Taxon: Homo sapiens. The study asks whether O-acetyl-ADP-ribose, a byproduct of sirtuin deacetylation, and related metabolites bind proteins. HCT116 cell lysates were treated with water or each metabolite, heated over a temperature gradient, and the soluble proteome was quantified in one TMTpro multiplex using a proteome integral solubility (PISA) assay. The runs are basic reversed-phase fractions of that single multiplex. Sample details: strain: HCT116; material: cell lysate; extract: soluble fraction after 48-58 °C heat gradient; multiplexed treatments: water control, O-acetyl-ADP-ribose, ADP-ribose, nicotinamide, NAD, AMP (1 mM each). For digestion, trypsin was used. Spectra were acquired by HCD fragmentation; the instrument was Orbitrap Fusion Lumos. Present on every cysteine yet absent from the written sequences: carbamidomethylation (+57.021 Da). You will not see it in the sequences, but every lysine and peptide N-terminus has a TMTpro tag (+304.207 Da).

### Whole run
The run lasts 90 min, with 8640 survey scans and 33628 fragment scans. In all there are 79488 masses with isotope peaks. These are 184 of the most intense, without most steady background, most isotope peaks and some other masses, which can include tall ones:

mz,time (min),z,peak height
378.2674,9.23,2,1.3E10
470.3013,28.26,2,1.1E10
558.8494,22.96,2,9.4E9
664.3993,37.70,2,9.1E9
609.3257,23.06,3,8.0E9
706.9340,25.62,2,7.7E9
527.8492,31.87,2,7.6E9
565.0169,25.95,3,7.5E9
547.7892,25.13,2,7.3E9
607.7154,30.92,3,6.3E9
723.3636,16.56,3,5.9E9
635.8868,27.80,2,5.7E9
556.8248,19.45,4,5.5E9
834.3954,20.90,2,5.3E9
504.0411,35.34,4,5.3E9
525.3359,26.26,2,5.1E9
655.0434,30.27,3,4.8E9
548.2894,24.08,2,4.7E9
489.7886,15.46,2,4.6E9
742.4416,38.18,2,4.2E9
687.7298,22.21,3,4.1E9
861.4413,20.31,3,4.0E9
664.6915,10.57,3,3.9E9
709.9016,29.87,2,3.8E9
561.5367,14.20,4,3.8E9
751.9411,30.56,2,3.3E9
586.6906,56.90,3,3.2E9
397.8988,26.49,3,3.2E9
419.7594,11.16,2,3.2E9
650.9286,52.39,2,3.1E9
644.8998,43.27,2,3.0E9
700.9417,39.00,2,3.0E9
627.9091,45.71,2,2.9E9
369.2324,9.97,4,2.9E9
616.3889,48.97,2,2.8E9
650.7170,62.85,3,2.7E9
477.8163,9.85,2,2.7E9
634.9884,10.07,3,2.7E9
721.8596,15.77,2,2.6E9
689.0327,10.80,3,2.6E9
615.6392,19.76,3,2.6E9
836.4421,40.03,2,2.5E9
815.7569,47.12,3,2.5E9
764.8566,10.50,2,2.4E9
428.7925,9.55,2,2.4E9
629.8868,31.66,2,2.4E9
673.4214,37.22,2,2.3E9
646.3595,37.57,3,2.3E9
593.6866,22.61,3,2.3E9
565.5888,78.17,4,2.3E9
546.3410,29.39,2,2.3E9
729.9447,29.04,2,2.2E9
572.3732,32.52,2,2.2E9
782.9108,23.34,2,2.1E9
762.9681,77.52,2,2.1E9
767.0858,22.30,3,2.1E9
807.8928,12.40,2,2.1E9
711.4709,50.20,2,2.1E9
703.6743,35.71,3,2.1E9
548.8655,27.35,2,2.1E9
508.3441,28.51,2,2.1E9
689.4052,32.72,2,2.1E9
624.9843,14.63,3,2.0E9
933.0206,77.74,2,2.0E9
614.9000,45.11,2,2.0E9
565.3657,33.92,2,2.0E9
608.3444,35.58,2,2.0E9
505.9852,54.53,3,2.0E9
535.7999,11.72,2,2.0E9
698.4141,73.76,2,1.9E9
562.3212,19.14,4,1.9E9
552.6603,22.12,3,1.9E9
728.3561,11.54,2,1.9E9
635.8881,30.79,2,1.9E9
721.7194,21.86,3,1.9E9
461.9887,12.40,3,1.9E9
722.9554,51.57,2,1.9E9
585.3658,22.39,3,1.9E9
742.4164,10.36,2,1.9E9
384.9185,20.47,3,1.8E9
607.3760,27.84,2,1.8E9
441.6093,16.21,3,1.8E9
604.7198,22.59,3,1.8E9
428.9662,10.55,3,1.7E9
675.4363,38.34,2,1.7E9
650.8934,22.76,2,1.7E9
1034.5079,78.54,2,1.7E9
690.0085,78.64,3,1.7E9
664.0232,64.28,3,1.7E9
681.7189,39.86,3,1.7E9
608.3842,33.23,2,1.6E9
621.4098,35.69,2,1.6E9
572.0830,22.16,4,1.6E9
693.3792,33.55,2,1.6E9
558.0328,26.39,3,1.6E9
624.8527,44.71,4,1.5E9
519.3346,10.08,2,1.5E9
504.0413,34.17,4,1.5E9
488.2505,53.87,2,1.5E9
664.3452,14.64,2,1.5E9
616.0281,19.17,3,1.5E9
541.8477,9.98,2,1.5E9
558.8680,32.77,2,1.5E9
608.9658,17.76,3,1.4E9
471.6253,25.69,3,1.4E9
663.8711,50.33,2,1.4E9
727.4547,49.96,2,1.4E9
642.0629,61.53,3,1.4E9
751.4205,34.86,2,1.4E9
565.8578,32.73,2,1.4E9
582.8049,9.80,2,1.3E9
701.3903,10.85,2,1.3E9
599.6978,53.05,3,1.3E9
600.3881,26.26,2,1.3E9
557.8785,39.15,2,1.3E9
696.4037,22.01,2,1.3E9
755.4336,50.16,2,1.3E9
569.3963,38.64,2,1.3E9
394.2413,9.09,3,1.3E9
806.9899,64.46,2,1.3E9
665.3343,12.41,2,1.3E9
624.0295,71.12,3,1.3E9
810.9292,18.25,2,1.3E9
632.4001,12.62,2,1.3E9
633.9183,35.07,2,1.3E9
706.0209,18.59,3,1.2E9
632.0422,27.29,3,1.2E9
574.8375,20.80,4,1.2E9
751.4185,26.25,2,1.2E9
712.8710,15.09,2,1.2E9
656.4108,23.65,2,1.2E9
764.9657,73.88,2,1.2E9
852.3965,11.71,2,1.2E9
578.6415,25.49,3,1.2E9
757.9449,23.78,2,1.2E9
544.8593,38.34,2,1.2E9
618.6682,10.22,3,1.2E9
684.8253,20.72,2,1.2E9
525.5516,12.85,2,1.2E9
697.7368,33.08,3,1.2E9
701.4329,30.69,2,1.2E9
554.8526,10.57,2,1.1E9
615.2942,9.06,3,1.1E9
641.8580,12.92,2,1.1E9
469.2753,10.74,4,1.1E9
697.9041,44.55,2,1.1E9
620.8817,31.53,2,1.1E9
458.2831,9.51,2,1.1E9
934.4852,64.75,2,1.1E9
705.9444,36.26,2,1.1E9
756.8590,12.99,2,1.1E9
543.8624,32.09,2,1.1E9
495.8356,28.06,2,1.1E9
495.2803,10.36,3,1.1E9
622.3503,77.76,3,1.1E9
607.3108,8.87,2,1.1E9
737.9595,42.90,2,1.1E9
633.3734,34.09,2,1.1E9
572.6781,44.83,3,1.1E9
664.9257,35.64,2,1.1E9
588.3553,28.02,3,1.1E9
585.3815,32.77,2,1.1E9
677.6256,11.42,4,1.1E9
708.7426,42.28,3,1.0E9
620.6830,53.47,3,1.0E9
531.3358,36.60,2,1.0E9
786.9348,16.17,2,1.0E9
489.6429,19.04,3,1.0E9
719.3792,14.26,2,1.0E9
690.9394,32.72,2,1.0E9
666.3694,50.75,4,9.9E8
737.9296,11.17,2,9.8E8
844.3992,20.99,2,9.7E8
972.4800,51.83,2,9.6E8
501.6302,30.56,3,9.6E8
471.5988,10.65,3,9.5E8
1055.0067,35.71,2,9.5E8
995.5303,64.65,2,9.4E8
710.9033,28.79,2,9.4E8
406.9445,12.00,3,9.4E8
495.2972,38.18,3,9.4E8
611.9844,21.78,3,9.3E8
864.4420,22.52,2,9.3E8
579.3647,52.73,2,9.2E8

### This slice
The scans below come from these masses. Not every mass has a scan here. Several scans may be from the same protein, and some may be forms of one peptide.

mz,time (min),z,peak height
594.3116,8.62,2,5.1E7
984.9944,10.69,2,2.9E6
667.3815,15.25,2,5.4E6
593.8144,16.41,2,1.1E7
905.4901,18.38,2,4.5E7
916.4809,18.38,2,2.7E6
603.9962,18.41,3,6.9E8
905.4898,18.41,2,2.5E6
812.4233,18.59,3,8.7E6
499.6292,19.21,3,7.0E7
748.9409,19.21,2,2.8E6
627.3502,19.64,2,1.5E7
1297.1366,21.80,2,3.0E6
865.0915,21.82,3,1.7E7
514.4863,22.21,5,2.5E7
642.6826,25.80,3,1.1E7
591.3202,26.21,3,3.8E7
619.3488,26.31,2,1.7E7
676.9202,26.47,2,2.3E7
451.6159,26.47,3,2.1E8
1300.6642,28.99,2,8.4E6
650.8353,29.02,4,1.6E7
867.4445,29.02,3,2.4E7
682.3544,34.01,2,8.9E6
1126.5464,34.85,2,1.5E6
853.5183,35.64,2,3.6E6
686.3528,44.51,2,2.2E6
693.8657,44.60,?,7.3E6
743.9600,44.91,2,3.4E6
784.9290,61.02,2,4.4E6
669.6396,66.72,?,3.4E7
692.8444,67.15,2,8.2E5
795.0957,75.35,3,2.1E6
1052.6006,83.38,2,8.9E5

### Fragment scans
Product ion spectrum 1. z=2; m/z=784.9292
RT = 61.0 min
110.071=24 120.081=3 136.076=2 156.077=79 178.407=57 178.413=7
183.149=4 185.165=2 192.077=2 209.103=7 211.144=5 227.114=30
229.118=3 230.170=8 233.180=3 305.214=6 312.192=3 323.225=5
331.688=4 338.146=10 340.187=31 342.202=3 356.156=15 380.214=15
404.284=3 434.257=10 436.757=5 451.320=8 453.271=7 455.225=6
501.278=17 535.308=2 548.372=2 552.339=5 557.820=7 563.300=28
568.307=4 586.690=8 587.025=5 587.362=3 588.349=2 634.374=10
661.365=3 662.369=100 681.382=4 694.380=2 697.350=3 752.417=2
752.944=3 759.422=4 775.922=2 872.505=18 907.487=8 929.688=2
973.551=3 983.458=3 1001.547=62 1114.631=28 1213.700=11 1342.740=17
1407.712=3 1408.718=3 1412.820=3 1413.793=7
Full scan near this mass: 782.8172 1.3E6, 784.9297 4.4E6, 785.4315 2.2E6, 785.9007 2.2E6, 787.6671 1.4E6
ID: EEVPLELVEAH
Probability: 0.99
Ion assignments:
156.077	y1
227.114	y2
356.156	y3
455.225	y4
568.307	y5
697.350	y6
907.487	y8
434.257	b1
563.300	b2
662.369	b3
759.422	b4
872.505	b5
1001.547	b6
1114.631	b7
1213.700	b8
1342.740	b9
209.103	y2-H2O
338.146	y3-H2O
535.308	a2
634.374	a3
973.551	a6
775.922	parent-H2O++
183.149	internal-PL-CO
211.144	internal-PL
229.118	internal-EV
340.187	internal-PLE
342.202	internal-ELV
453.271	internal-PLEL
552.339	internal-PLELV
681.382	internal-PLELVE
110.071	imm(H)
305.214	tag ion

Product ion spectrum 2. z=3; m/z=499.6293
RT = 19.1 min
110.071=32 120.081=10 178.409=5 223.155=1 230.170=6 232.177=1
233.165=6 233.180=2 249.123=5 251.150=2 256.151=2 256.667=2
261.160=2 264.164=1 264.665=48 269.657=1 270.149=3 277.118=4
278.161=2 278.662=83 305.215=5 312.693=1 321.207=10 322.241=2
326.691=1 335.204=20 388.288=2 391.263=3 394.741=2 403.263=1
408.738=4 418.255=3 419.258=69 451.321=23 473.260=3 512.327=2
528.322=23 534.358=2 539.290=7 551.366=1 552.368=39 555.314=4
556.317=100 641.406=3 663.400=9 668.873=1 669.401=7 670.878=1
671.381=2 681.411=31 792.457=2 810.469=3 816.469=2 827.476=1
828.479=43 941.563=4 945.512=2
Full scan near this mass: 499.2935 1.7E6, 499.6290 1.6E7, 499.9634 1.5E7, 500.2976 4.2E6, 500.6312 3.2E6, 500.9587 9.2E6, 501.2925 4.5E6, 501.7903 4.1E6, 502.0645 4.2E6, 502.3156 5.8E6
ID: NHLFETK
Probability: 0.99
Ion assignments:
451.321	y1
552.368	y2
681.411	y3
828.479	y4
941.563	y5
419.258	b1
556.317	b2
278.662	b2++
669.401	b3
335.204	b3++
816.469	b4
408.738	b4++
945.512	b5
473.260	b5++
534.358	y2-H2O
663.400	y3-H2O
810.469	y4-H2O
539.290	b2-NH3
269.657	b2-H2O++
270.149	b2-NH3++
326.691	b3-NH3++
391.263	a1
528.322	a2
641.406	a3
223.155	internal-HL-CO
233.165	internal-LF-CO
249.123	internal-FE-CO
251.150	internal-HL
261.160	internal-LF
277.118	internal-FE
110.071	imm(H)
120.081	imm(F)
305.215	tag ion

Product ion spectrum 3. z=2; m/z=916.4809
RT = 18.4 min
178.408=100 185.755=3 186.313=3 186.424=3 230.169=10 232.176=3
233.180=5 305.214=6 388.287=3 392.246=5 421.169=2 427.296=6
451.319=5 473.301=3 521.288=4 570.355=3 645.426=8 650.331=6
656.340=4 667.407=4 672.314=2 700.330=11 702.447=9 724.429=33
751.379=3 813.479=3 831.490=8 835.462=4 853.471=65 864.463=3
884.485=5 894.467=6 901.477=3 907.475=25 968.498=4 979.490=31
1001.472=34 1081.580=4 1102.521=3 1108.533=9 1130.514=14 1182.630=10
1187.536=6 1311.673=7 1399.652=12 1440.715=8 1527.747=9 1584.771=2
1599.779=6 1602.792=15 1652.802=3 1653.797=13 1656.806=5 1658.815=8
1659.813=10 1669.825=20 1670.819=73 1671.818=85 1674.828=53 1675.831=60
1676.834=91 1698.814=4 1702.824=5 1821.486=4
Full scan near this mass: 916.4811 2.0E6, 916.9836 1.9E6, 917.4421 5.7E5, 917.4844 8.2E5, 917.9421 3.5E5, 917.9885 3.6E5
ID: SEETLDEGPPK, carrying a sodium ion in place of a proton (+21.982 Da) at an undetermined site
Probability: 0.90
Ion assignments:
451.319	y1
645.426	y3
702.447	y4
853.471	y5
968.498	y6
1081.580	y7
1182.630	y8
1311.673	y9
656.340	y9++
1440.715	y10
392.246	b1
521.288	b2
650.331	b3
751.379	b4
864.463	b5
979.490	b6
1130.514	b7
1187.536	b8
835.462	y5-H2O
1102.521	a7
907.475	parent-H2O++
305.214	tag ion

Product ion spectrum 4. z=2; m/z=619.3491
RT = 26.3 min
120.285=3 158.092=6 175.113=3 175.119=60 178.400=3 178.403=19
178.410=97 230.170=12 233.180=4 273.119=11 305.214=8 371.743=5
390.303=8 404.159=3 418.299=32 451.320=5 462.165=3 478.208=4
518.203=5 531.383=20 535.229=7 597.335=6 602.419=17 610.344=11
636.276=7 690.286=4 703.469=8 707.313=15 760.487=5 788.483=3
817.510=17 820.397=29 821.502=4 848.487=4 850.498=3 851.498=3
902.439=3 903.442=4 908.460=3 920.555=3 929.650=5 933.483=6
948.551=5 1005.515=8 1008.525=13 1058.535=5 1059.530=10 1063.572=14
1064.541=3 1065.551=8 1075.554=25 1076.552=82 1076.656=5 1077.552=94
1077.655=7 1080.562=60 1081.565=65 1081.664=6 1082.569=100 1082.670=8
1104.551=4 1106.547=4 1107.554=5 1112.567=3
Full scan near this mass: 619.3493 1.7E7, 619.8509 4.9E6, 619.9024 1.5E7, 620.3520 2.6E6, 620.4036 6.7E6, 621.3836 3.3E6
ID: LLATGGMDR
Probability: 0.99
Ion assignments:
175.119	y1
478.208	y4
535.229	y5
636.276	y6
707.313	y7
820.397	y8
418.299	b1
531.383	b2
602.419	b3
703.469	b4
760.487	b5
817.510	b6
948.551	b7
1063.572	b8
158.092	y1-NH3
273.119	y2-NH3
404.159	y3-NH3
518.203	y5-NH3
690.286	y7-NH3
390.303	a1
920.555	a7
610.344	parent-H2O++
305.214	tag ion

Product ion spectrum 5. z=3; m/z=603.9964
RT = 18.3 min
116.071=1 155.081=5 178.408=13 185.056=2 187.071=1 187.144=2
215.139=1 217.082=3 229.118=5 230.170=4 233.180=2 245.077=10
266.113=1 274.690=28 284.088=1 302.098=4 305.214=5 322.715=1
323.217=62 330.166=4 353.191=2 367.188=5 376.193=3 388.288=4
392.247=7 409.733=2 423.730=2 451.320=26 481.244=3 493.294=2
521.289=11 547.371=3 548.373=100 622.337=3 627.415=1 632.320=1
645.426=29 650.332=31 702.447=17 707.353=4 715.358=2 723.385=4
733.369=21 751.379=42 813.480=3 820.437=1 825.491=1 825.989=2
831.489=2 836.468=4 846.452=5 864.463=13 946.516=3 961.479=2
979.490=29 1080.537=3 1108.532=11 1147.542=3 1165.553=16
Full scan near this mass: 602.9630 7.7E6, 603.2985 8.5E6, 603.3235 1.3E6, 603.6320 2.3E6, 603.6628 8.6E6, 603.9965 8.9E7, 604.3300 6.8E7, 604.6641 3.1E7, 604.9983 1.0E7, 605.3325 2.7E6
Compared with scan 3, this peptide measures about 21.98 Da lighter. The peaks in common include that scan's b2, b3, b4, b5, b6, y1, y3 and y4. Shifted by that mass: scan 3's b7 to 1108.532, b8 to 1165.553, y5 to 831.489, y6 to 946.516.
ID: SEETLDEGPPK
Probability: 0.99
Ion assignments:
451.320	y1
548.373	y2
274.690	y2++
645.426	y3
323.217	y3++
702.447	y4
831.489	y5
946.516	y6
392.247	b1
521.289	b2
650.332	b3
751.379	b4
864.463	b5
979.490	b6
1108.532	b7
1165.553	b8
627.415	y3-H2O
813.480	y5-H2O
632.320	b3-H2O
733.369	b4-H2O
846.452	b5-H2O
961.479	b6-H2O
1147.542	b8-H2O
493.294	a2
622.337	a3
723.385	a4
836.468	a5
1080.537	a7
155.081	internal-GP
187.071	internal-EG
187.144	internal-TL-CO
215.139	internal-TL
217.082	internal-DE-CO
229.118	internal-LD
245.077	internal-DE
284.088	internal-DEG-H2O
302.098	internal-DEG
330.166	internal-TLD
305.214	tag ion

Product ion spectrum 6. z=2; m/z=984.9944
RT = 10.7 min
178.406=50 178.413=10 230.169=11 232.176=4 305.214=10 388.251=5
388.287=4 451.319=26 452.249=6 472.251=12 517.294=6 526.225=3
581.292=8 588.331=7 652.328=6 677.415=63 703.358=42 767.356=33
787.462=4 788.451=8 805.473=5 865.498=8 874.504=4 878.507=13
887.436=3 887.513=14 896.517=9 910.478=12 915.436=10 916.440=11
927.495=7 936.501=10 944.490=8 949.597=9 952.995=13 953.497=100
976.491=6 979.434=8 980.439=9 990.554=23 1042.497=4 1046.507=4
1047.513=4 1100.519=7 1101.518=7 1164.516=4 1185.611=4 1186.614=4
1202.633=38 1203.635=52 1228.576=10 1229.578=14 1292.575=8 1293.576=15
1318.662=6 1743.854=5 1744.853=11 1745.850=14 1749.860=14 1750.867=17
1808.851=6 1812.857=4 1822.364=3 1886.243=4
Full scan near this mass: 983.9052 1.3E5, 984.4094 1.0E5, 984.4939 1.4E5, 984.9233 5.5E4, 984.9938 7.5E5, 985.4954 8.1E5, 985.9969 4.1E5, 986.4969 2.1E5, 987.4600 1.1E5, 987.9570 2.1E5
ID: M[Oxidation]EADPDGQQPEK
Probability: 0.99
Ion assignments:
451.319	y1
677.415	y3
805.473	y4
990.554	y6
1202.633	y8
452.249	b1
581.292	b2
652.328	b3
767.356	b4
979.434	b6
1164.516	b8
1292.575	b9
787.462	y4-H2O
788.451	y4-NH3
1185.611	y8-NH3
517.294	b2-CH4SO
588.331	b3-CH4SO
703.358	b4-CH4SO
915.436	b6-CH4SO
1100.519	b8-CH4SO
1228.576	b9-CH4SO
952.995	parent-CH4SO++
526.225	internal-PDGQQ
305.214	tag ion
916.440	b6-CH4SO iso1
980.439	b6 iso1
1101.518	b8-CH4SO iso1
1186.614	y8-NH3 iso1
1203.635	y8 iso1
1229.578	b9-CH4SO iso1

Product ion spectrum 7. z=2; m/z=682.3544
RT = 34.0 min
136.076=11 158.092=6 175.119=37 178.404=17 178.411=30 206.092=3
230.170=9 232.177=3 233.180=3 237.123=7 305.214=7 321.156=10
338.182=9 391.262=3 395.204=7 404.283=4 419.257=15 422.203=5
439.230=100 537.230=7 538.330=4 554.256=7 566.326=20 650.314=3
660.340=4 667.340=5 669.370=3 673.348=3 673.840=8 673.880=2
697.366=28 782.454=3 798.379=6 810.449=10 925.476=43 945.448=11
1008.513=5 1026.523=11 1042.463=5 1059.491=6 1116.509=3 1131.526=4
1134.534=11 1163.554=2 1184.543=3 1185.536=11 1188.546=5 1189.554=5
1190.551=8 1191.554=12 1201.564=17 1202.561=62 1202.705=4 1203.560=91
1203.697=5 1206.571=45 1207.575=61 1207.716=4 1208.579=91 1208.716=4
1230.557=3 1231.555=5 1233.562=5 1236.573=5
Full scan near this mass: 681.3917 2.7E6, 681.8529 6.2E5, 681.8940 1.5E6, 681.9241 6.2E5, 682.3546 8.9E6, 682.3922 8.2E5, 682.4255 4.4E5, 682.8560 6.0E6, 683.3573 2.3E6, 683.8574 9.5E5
ID: NFMIDTYR
Probability: 0.99
Ion assignments:
175.119	y1
338.182	y2
439.230	y3
554.256	y4
667.340	y5
798.379	y6
945.448	y7
419.257	b1
566.326	b2
697.366	b3
810.449	b4
925.476	b5
1026.523	b6
158.092	y1-NH3
321.156	y2-NH3
422.203	y3-NH3
537.230	y4-NH3
650.314	y5-NH3
1008.513	b6-H2O
391.262	a1
538.330	a2
669.370	a3
782.454	a4
673.348	parent-H2O++
673.840	parent-NH3++
136.076	imm(Y)
305.214	tag ion

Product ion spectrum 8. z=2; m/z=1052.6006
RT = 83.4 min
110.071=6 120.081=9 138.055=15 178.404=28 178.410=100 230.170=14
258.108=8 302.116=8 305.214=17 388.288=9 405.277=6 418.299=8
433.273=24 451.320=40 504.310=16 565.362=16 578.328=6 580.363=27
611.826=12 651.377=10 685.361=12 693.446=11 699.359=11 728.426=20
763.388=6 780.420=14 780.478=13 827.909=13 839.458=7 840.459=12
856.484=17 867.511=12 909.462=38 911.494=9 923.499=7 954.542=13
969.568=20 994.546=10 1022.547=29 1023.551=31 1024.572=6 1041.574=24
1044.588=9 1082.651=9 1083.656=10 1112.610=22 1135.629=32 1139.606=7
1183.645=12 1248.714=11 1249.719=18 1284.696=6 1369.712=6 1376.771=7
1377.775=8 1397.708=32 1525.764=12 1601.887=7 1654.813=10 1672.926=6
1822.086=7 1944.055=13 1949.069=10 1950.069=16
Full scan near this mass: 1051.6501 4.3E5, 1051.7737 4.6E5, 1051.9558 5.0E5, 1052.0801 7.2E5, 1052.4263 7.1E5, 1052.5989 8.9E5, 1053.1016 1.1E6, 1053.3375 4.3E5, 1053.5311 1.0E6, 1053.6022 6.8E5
ID: QAFEEIILQYNK
Probability: 0.99
Ion assignments:
451.320	y1
565.362	y2
728.426	y3
856.484	y4
969.568	y5
1082.651	y6
433.273	b1
504.310	b2
651.377	b3
780.420	b4
909.462	b5
1022.547	b6
1135.629	b7
1248.714	b8
1376.771	b9
839.458	y4-NH3
763.388	b4-NH3
405.277	a1
994.546	a6
120.081	imm(F)
305.214	tag ion
1023.551	b6 iso1
1083.656	y6 iso1
1377.775	b9 iso1

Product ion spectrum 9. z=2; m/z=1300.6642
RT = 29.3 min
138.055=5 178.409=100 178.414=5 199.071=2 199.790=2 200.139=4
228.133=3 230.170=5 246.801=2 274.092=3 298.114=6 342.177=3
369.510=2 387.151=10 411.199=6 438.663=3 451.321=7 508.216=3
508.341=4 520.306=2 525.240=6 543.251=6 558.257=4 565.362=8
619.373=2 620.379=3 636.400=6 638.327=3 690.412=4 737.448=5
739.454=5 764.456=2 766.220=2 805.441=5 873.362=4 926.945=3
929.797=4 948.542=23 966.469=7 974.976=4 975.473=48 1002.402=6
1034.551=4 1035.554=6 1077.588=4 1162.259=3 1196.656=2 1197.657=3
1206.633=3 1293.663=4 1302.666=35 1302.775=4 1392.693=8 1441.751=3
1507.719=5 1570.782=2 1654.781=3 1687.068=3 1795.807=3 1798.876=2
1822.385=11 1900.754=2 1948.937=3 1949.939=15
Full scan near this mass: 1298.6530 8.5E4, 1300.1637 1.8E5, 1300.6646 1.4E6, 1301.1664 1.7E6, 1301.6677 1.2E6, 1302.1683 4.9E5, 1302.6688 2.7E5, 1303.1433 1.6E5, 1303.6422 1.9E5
ID: GGTVADLDEQDEETVTAGGK
Probability: 0.90
Ion assignments:
451.321	y1
508.341	y2
565.362	y3
636.400	y4
737.448	y5
520.306	b3
619.373	b4
690.412	b5
805.441	b6

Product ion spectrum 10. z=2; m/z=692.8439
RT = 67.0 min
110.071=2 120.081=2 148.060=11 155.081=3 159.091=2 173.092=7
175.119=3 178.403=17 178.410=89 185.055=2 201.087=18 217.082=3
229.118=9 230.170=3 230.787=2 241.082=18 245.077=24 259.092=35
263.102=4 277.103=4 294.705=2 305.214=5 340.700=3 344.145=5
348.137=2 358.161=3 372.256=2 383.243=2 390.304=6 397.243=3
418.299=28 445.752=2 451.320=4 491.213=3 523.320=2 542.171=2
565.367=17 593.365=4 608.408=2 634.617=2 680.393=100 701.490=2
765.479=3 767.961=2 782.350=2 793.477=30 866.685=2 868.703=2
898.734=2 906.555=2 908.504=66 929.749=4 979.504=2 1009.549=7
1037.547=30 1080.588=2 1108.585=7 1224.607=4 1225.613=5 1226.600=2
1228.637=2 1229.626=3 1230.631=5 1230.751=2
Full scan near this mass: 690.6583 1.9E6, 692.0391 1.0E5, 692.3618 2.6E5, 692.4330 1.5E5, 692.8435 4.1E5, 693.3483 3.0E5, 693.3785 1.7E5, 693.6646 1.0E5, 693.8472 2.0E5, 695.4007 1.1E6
ID: IFDIDEAEE
Probability: 0.99
Ion assignments:
148.060	y1
277.103	y2
348.137	y3
418.299	b1
565.367	b2
680.393	b3
793.477	b4
908.504	b5
1037.547	b6
1108.585	b7
259.092	y2-H2O
390.304	a1
765.479	a4
1009.549	a6
1080.588	a7
173.092	internal-EA-CO
201.087	internal-EA
217.082	internal-DE-CO
229.118	internal-DI
245.077	internal-DE
263.102	internal-FD
344.145	internal-DID
358.161	internal-IDE
491.213	internal-FDID
120.081	imm(F)
305.214	tag ion

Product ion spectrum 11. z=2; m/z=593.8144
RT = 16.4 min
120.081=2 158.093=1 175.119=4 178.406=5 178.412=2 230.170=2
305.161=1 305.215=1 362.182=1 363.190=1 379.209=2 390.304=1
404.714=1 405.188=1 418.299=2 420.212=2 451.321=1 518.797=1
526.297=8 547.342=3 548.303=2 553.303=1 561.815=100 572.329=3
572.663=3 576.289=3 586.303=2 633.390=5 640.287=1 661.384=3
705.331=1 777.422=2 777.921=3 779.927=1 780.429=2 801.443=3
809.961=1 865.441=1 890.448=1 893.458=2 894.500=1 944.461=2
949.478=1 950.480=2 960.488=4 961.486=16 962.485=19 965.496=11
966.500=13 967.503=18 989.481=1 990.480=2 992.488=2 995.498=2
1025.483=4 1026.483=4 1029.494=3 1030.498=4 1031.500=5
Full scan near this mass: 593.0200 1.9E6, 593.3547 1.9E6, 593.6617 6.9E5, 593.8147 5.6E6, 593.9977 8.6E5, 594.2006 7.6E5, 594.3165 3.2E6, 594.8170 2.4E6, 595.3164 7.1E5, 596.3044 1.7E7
ID: LENM[Oxidation]GFR
Probability: 0.90
Ion assignments:
175.119	y1
379.209	y3
640.287	y5
418.299	b1
547.342	b2
661.384	b3
865.441	b5
158.093	y1-NH3
305.161	y2-NH3
362.182	y3-NH3
576.289	y5-CH4SO
705.331	y6-CH4SO
801.443	b5-CH4SO
390.304	a1
633.390	a3
561.815	parent-CH4SO++
120.081	imm(F)
305.215	tag ion

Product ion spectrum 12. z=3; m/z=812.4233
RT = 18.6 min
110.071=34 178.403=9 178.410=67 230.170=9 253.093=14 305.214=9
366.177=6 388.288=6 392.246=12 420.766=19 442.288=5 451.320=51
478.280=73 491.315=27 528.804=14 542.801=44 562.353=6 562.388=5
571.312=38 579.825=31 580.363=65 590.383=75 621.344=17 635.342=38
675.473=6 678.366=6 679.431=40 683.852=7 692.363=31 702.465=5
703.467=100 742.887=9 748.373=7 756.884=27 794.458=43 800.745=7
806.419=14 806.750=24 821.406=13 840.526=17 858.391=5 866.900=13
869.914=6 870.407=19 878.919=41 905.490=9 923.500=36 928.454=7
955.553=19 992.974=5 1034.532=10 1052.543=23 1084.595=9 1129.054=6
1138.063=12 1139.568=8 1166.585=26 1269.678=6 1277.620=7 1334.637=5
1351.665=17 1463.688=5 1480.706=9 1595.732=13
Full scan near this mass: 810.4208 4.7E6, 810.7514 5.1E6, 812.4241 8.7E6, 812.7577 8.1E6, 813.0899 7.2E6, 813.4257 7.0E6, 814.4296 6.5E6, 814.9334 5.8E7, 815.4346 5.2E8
ID: SVVLHDEGQNEEDVEK
Probability: 0.99
Ion assignments:
451.320	y1
580.363	y2
679.431	y3
794.458	y4
923.500	y5
1052.543	y6
1166.585	y7
1351.665	y9
1480.706	y10
1595.732	y11
866.900	y12++
392.246	b1
491.315	b2
590.383	b3
703.467	b4
840.526	b5
420.766	b5++
955.553	b6
478.280	b6++
1084.595	b7
542.801	b7++
571.312	b8++
1269.678	b9
635.342	b9++
692.363	b10++
756.884	b11++
821.406	b12++
878.919	b13++
928.454	b14++
992.974	b15++
562.353	y2-H2O
905.490	y5-H2O
1034.532	y6-H2O
1277.620	y8-NH3
1334.637	y9-NH3
1463.688	y10-NH3
858.391	y12-NH3++
683.852	b10-NH3++
748.373	b11-NH3++
869.914	b13-H2O++
870.407	b13-NH3++
562.388	a3
675.473	a4
806.419	parent-H2O+++
806.750	parent-NH3+++
253.093	internal-HD
366.177	internal-LHD
110.071	imm(H)
305.214	tag ion

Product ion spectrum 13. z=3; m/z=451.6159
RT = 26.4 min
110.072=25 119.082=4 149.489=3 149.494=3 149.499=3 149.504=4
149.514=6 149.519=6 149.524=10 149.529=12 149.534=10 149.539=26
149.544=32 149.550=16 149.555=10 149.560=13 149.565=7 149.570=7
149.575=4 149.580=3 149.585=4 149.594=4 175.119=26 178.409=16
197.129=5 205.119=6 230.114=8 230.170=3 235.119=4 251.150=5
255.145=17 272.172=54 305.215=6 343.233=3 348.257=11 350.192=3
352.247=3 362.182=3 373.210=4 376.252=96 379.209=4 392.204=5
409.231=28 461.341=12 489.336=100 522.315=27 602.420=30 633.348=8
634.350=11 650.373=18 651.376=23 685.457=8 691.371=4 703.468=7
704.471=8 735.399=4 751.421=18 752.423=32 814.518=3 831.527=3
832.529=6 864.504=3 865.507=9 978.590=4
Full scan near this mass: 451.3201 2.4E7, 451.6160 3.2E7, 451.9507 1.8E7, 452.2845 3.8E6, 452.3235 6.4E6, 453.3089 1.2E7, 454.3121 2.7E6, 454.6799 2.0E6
ID: AILTQLHPR
Probability: 0.99
Ion assignments:
175.119	y1
272.172	y2
409.231	y3
205.119	y3++
522.315	y4
650.373	y5
751.421	y6
864.504	y7
376.252	b1
489.336	b2
602.420	b3
703.468	b4
831.527	b5
255.145	y2-NH3
392.204	y3-NH3
633.348	y5-NH3
685.457	b4-H2O
348.257	a1
461.341	a2
230.114	internal-TQ
235.119	internal-HP
251.150	internal-LH
379.209	internal-QLH
110.072	imm(H)
305.215	tag ion

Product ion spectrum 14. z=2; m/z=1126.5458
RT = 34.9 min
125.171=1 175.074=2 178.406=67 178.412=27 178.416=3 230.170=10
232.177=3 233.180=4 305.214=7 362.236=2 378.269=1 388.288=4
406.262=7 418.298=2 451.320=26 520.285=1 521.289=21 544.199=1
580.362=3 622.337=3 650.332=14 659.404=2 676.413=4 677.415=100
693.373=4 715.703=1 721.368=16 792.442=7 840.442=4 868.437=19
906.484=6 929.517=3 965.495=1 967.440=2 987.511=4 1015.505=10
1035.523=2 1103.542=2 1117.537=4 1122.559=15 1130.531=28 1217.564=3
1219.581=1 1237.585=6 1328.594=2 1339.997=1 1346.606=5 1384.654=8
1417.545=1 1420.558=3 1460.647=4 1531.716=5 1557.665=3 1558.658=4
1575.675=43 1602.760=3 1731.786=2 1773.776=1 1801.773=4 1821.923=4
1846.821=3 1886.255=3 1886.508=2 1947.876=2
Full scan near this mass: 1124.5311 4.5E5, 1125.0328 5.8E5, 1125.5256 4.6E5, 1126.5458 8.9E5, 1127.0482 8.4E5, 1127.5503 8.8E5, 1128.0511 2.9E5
ID: TDEAFFDSENDPEK
Probability: 0.99
Ion assignments:
451.320	y1
580.362	y2
677.415	y3
792.442	y4
906.484	y5
1035.523	y6
1122.559	y7
1237.585	y8
1384.654	y9
1531.716	y10
1602.760	y11
1846.821	y13
406.262	b1
521.289	b2
650.332	b3
721.368	b4
868.437	b5
1015.505	b6
1130.531	b7
1217.564	b8
1346.606	b9
1460.647	b10
1575.675	b11
1801.773	b13
659.404	y3-H2O
1219.581	y8-H2O
1328.594	b9-H2O
1557.665	b11-H2O
1558.658	b11-NH3
378.269	a1
622.337	a3
693.373	a4
840.442	a5
987.511	a6
1773.776	a13
1117.537	parent-H2O++
305.214	tag ion

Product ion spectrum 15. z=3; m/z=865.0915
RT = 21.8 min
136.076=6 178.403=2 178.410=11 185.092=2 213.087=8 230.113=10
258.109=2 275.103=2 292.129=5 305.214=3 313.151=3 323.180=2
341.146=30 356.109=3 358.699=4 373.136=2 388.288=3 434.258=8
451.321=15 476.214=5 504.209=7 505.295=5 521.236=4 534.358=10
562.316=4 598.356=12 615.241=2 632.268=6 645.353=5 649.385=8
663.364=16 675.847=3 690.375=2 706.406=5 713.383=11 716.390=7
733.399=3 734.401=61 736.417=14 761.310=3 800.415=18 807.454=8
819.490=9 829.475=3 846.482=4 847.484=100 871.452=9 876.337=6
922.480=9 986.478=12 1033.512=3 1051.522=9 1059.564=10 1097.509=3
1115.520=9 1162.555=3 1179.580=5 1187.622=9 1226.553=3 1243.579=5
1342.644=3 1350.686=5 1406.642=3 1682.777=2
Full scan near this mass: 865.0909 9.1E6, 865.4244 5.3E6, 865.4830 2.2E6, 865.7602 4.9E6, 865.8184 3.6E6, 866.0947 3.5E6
ID: EAGTALPDQYQEDASDM[Oxidation]K
Probability: 0.99
Ion assignments:
451.321	y1
598.356	y2
713.383	y3
800.415	y4
871.452	y5
986.478	y6
1115.520	y7
1243.579	y8
1406.642	y9
434.258	b1
505.295	b2
562.316	b3
663.364	b4
734.401	b5
847.484	b6
1059.564	b8
1187.622	b9
1350.686	b10
534.358	y2-CH4SO
649.385	y3-CH4SO
736.417	y4-CH4SO
807.454	y5-CH4SO
922.480	y6-CH4SO
1051.522	y7-CH4SO
1097.509	y7-H2O
1179.580	y8-CH4SO
1226.553	y8-NH3
1342.644	y9-CH4SO
1682.777	y12-CH4SO
645.353	b4-H2O
716.390	b5-H2O
829.475	b6-H2O
706.406	a5
819.490	a6
185.092	internal-PD-CO
213.087	internal-PD
230.113	internal-AGT
258.109	internal-QE
292.129	internal-QY
341.146	internal-PDQ
373.136	internal-QED
504.209	internal-PDQY
632.268	internal-PDQYQ
761.310	internal-PDQYQE
136.076	imm(Y)
305.214	tag ion

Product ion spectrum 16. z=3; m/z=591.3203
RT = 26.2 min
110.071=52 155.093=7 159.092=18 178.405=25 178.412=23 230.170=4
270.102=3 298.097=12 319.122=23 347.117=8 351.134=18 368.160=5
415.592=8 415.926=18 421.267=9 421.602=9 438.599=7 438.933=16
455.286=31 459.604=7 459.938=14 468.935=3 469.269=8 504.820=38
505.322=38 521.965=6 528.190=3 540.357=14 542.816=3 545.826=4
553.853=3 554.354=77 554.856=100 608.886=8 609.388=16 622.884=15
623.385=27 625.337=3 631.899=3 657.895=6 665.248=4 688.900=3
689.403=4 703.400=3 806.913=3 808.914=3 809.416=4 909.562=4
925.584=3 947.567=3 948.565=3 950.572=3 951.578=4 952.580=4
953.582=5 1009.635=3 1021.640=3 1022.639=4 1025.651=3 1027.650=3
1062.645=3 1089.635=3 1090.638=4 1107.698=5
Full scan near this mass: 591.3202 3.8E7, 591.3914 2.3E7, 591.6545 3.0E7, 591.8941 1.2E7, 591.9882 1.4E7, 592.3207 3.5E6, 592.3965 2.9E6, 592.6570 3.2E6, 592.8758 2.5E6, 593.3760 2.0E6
ID: KGDVVHCWY
Probability: 0.95
Ion assignments:
368.160	y2
528.190	y3
665.248	y4
909.562	b3
455.286	b3++
504.820	b4++
1107.698	b5
554.354	b5++
622.884	b6++
110.071	imm(H)
159.092	imm(W)
505.322	b4++ iso1
554.856	b5++ iso1

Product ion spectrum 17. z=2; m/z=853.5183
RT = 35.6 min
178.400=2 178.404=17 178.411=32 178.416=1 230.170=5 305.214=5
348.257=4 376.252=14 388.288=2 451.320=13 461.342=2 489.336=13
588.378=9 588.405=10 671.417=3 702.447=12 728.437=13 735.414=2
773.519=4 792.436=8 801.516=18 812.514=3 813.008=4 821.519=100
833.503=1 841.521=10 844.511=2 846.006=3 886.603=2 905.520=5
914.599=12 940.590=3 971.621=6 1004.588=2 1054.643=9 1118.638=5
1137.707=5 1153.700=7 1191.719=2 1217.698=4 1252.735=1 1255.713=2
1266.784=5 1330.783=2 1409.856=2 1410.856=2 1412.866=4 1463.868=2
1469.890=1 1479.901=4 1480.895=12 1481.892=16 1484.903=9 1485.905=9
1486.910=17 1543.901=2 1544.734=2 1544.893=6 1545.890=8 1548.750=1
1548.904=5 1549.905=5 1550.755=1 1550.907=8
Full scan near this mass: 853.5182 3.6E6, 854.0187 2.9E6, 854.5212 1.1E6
ID: AIVNVIGM[Oxidation]HK
Probability: 0.99
Ion assignments:
451.320	y1
588.378	y2
735.414	y3
792.436	y4
905.520	y5
1004.588	y6
1217.698	y8
1330.783	y9
376.252	b1
489.336	b2
588.405	b3
702.447	b4
801.516	b5
914.599	b6
971.621	b7
1255.713	b9
671.417	y3-CH4SO
728.437	y4-CH4SO
841.521	y5-CH4SO
940.590	y6-CH4SO
1153.700	y8-CH4SO
1266.784	y9-CH4SO
1191.719	b9-CH4SO
348.257	a1
461.342	a2
773.519	a5
886.603	a6
821.519	parent-CH4SO++
844.511	parent-H2O++
305.214	tag ion

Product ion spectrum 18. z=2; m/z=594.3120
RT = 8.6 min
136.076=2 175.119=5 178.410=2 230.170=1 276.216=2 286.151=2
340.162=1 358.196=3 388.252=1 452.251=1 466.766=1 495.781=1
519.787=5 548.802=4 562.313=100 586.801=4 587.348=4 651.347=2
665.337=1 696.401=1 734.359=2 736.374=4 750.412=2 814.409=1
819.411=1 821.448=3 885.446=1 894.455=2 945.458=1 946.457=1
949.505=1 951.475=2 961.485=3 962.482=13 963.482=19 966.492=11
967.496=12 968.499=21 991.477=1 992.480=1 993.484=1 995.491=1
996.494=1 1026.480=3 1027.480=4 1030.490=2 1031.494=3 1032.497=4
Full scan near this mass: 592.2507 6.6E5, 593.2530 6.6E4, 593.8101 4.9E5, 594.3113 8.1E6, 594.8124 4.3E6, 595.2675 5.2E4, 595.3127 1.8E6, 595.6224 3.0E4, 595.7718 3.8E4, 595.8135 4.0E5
ID: M[Oxidation]AQYAQR
Probability: 0.90
Ion assignments:
175.119	y1
665.337	y5
736.374	y6
452.251	b1
651.347	b3
814.409	b4
885.446	b5
286.151	y2-NH3
587.348	b3-CH4SO
750.412	b4-CH4SO
821.448	b5-CH4SO
949.505	b6-CH4SO
995.491	b6-H2O
562.313	parent-CH4SO++
136.076	imm(Y)
996.494	b6-H2O iso1

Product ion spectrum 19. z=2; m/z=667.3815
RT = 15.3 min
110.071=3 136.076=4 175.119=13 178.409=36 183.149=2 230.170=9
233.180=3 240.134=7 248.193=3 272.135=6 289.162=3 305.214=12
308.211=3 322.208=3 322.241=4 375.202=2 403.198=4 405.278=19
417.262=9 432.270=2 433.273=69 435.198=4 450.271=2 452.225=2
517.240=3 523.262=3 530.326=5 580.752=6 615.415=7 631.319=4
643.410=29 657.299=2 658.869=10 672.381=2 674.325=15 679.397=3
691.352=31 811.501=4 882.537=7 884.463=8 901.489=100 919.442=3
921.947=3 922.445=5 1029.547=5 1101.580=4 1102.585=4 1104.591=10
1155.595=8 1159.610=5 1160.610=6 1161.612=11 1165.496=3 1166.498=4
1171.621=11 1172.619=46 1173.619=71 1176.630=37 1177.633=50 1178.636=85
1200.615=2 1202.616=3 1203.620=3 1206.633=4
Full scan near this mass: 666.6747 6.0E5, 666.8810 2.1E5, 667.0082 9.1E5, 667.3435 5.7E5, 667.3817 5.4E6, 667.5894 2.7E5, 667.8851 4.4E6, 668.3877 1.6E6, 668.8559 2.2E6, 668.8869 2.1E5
ID: QPIPAAYNR
Probability: 0.99
Ion assignments:
175.119	y1
289.162	y2
452.225	y3
523.262	y4
691.352	y6
901.489	y8
433.273	b1
530.326	b2
643.410	b3
811.501	b5
882.537	b6
272.135	y2-NH3
435.198	y3-NH3
674.325	y6-NH3
884.463	y8-NH3
405.278	a1
615.415	a3
658.869	parent-NH3++
240.134	internal-PAA
403.198	internal-PAAY
450.271	internal-PIPAA
517.240	internal-PAAYN
136.076	imm(Y)
305.214	tag ion

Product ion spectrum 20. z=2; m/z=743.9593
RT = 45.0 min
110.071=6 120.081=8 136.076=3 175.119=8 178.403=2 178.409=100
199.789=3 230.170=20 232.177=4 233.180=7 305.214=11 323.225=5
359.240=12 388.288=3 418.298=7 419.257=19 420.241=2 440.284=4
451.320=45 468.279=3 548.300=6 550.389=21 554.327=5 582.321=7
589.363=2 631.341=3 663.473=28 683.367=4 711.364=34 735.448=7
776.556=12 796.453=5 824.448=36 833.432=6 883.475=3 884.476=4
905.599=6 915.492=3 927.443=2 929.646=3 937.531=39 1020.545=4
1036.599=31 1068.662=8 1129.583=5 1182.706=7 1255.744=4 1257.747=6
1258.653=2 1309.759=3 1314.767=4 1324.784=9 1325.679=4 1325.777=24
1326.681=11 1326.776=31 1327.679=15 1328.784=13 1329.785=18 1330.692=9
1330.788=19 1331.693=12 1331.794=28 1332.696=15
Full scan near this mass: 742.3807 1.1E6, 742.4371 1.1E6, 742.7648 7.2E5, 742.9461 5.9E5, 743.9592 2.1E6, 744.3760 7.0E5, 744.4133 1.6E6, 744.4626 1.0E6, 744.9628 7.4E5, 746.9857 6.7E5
ID: NYEILVK
Probability: 0.99
Ion assignments:
451.320	y1
550.389	y2
663.473	y3
776.556	y4
905.599	y5
1068.662	y6
419.257	b1
582.321	b2
711.364	b3
824.448	b4
937.531	b5
1036.599	b6
554.327	a2
683.367	a3
796.453	a4
735.448	parent-NH3++
136.076	imm(Y)
305.214	tag ion

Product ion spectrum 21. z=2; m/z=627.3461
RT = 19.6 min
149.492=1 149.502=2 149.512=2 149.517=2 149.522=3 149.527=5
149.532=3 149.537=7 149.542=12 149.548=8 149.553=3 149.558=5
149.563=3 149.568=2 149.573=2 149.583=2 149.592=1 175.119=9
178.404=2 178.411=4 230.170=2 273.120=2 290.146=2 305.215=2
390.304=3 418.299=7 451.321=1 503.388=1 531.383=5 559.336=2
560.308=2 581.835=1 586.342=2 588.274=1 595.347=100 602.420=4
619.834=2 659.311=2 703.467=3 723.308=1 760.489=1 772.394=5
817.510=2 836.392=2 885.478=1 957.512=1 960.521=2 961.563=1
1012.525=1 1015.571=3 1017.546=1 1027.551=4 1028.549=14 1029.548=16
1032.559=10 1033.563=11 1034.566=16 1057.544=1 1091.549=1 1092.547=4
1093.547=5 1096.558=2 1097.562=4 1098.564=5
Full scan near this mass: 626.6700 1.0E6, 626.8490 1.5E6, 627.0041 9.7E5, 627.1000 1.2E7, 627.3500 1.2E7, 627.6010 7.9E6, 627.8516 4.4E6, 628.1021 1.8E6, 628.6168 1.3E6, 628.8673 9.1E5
Against scan 4, the neutral mass is about 15.99 Da heavier. Recurring here: that scan's b1, b2, b3, b4, b5, b6 and y1. Shifted by that mass: scan 4's y7 to 723.308, y8 to 836.392.
ID: LLATGGM[Oxidation]DR
Probability: 0.90
Ion assignments:
175.119	y1
290.146	y2
723.308	y7
836.392	y8
418.299	b1
531.383	b2
602.420	b3
703.467	b4
760.489	b5
817.510	b6
273.120	y2-NH3
588.274	y6-CH4SO
659.311	y7-CH4SO
772.394	y8-CH4SO
1015.571	b8-CH4SO
390.304	a1
503.388	a2
595.347	parent-CH4SO++
305.215	tag ion

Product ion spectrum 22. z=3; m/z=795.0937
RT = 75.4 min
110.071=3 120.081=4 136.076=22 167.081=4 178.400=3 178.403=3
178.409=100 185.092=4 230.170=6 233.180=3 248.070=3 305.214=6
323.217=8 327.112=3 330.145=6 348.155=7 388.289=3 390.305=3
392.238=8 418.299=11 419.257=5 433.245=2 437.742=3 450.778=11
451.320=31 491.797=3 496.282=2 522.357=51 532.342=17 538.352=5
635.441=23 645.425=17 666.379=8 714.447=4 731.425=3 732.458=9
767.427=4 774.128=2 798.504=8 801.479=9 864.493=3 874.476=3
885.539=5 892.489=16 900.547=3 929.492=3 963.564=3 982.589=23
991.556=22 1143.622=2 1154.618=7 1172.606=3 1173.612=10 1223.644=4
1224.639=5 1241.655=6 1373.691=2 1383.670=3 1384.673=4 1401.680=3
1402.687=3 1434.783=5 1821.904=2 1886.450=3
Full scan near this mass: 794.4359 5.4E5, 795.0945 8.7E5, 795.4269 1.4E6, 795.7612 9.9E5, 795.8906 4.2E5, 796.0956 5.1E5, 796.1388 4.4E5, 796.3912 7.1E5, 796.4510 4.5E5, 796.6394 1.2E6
ID: NLLSCVYSCPSYIAK
Probability: 0.99
Ion assignments:
451.320	y1
522.357	y2
635.441	y3
798.504	y4
885.539	y5
982.589	y6
491.797	y6++
419.257	b1
532.342	b2
645.425	b3
732.458	b4
892.489	b5
991.556	b6
1154.618	b7
1241.655	b8
1401.680	b9
714.447	b4-H2O
874.476	b5-H2O
1223.644	b8-H2O
1383.670	b9-H2O
864.493	a5
963.564	a6
1373.691	a9
167.081	internal-PS-H2O
185.092	internal-PS
248.070	internal-SC
330.145	internal-PSY-H2O
348.155	internal-PSY
136.076	imm(Y)
305.214	tag ion
1224.639	b8-H2O iso1
1384.673	b9-H2O iso1
1402.687	b9 iso1

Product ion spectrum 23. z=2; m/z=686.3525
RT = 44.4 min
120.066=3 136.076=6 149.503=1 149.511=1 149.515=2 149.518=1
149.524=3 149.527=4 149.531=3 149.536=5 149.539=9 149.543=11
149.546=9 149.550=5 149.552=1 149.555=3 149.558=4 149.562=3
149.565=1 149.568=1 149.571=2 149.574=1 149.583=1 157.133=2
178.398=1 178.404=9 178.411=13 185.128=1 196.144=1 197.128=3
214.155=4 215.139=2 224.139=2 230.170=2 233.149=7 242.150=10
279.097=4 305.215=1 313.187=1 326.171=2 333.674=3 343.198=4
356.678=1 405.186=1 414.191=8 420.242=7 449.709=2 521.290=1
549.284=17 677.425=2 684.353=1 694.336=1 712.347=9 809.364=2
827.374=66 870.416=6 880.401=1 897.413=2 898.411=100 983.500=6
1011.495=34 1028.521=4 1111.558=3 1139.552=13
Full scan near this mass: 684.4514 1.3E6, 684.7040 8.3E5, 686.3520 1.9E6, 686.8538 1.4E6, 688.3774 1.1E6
ID: DEYDALQIT
Probability: 0.99
Ion assignments:
120.066	y1
233.149	y2
420.242	b1
549.284	b2
712.347	b3
827.374	b4
898.411	b5
1011.495	b6
1139.552	b7
215.139	y2-H2O
343.198	y3-H2O
694.336	b3-H2O
809.364	b4-H2O
880.401	b5-H2O
521.290	a2
684.353	a3
870.416	a5
983.500	a6
1111.558	a7
157.133	internal-AL-CO
185.128	internal-AL
214.155	internal-LQ-CO
242.150	internal-LQ
279.097	internal-YD
313.187	internal-ALQ
136.076	imm(Y)
305.215	tag ion

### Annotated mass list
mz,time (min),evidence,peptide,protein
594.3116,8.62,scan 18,M[Oxidation]AQYAQR,DIS3
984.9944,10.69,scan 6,M[Oxidation]EADPDGQQPEK,SMARCC1
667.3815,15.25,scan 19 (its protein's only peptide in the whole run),QPIPAAYNR,CDC73 (rests on one peptide)
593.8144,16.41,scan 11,LENM[Oxidation]GFR,TRAPPC6B
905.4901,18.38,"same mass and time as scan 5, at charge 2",SEETLDEGPPK,FKBP3
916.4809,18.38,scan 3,"SEETLDEGPPK, carrying a sodium ion in place of a proton (+21.982 Da) at an undetermined site",FKBP3
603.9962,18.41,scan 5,SEETLDEGPPK,FKBP3
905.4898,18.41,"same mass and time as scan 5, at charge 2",SEETLDEGPPK,FKBP3
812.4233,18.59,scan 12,SVVLHDEGQNEEDVEK,DIS3
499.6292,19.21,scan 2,NHLFETK,FKBP3
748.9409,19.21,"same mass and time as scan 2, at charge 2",NHLFETK,FKBP3
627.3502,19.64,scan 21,LLATGGM[Oxidation]DR,ATG16L1
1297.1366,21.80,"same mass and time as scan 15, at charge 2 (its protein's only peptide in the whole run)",EAGTALPDQYQEDASDM[Oxidation]K,SIKE1 (rests on one peptide)
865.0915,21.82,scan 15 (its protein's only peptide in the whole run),EAGTALPDQYQEDASDM[Oxidation]K,SIKE1 (rests on one peptide)
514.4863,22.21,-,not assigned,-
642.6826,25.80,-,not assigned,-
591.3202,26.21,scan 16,KGDVVHCWY,FKBP3
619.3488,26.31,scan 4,LLATGGMDR,ATG16L1
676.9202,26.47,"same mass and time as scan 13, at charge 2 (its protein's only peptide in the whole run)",AILTQLHPR,EXOSC4 (rests on one peptide)
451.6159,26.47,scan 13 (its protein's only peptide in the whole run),AILTQLHPR,EXOSC4 (rests on one peptide)
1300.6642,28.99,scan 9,GGTVADLDEQDEETVTAGGK,SMARCC1
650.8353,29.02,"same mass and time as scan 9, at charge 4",GGTVADLDEQDEETVTAGGK,SMARCC1
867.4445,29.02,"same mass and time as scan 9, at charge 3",GGTVADLDEQDEETVTAGGK,SMARCC1
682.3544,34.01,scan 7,NFMIDTYR,SMARCC1 (or a close relative)
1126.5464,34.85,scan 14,TDEAFFDSENDPEK,HEATR1
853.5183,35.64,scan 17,AIVNVIGM[Oxidation]HK,SF3B1
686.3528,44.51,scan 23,DEYDALQIT,ATG16L1
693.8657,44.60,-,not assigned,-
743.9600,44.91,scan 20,NYEILVK,DIS3
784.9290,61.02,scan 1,EEVPLELVEAH,SMARCC1
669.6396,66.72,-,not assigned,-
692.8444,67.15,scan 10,IFDIDEAEE,EIF2S2
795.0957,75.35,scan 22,NLLSCVYSCPSYIAK,HEATR1
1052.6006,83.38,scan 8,QAFEEIILQYNK,ATG16L1

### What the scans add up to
- Scans 1, 6, 7 and 9: 4 peptides of SWI/SNF complex subunit SMARCC1 (SMARCC1, Q92922). These scans cover residues 402-421, 492-499, 727-737 and 781-792 of its 1105 residues. 1 of the peptides could also come from a close relative.
- Scans 2, 3, 5 and 16: 3 peptides of Peptidyl-prolyl cis-trans isomerase FKBP3 (FKBP3, Q00688). These scans cover residues 64-70, 100-110 and 127-135 of its 224 residues.
- Scans 4, 8, 21 and 23: 3 peptides of Autophagy-related protein 16-1 (ATG16L1, Q676U5). These scans cover residues 30-41, 164-172 and 336-344 of its 607 residues.
- Scans 12, 18 and 20: 3 peptides of Exosome complex exonuclease RRP44 (DIS3, Q9Y2L1). These scans cover residues 307-322, 698-704 and 823-829 of its 958 residues.
- Scans 14 and 22: 2 peptides of HEAT repeat-containing protein 1 (HEATR1, Q9H583). These scans cover residues 1002-1016 and 1974-1987 of its 2144 residues.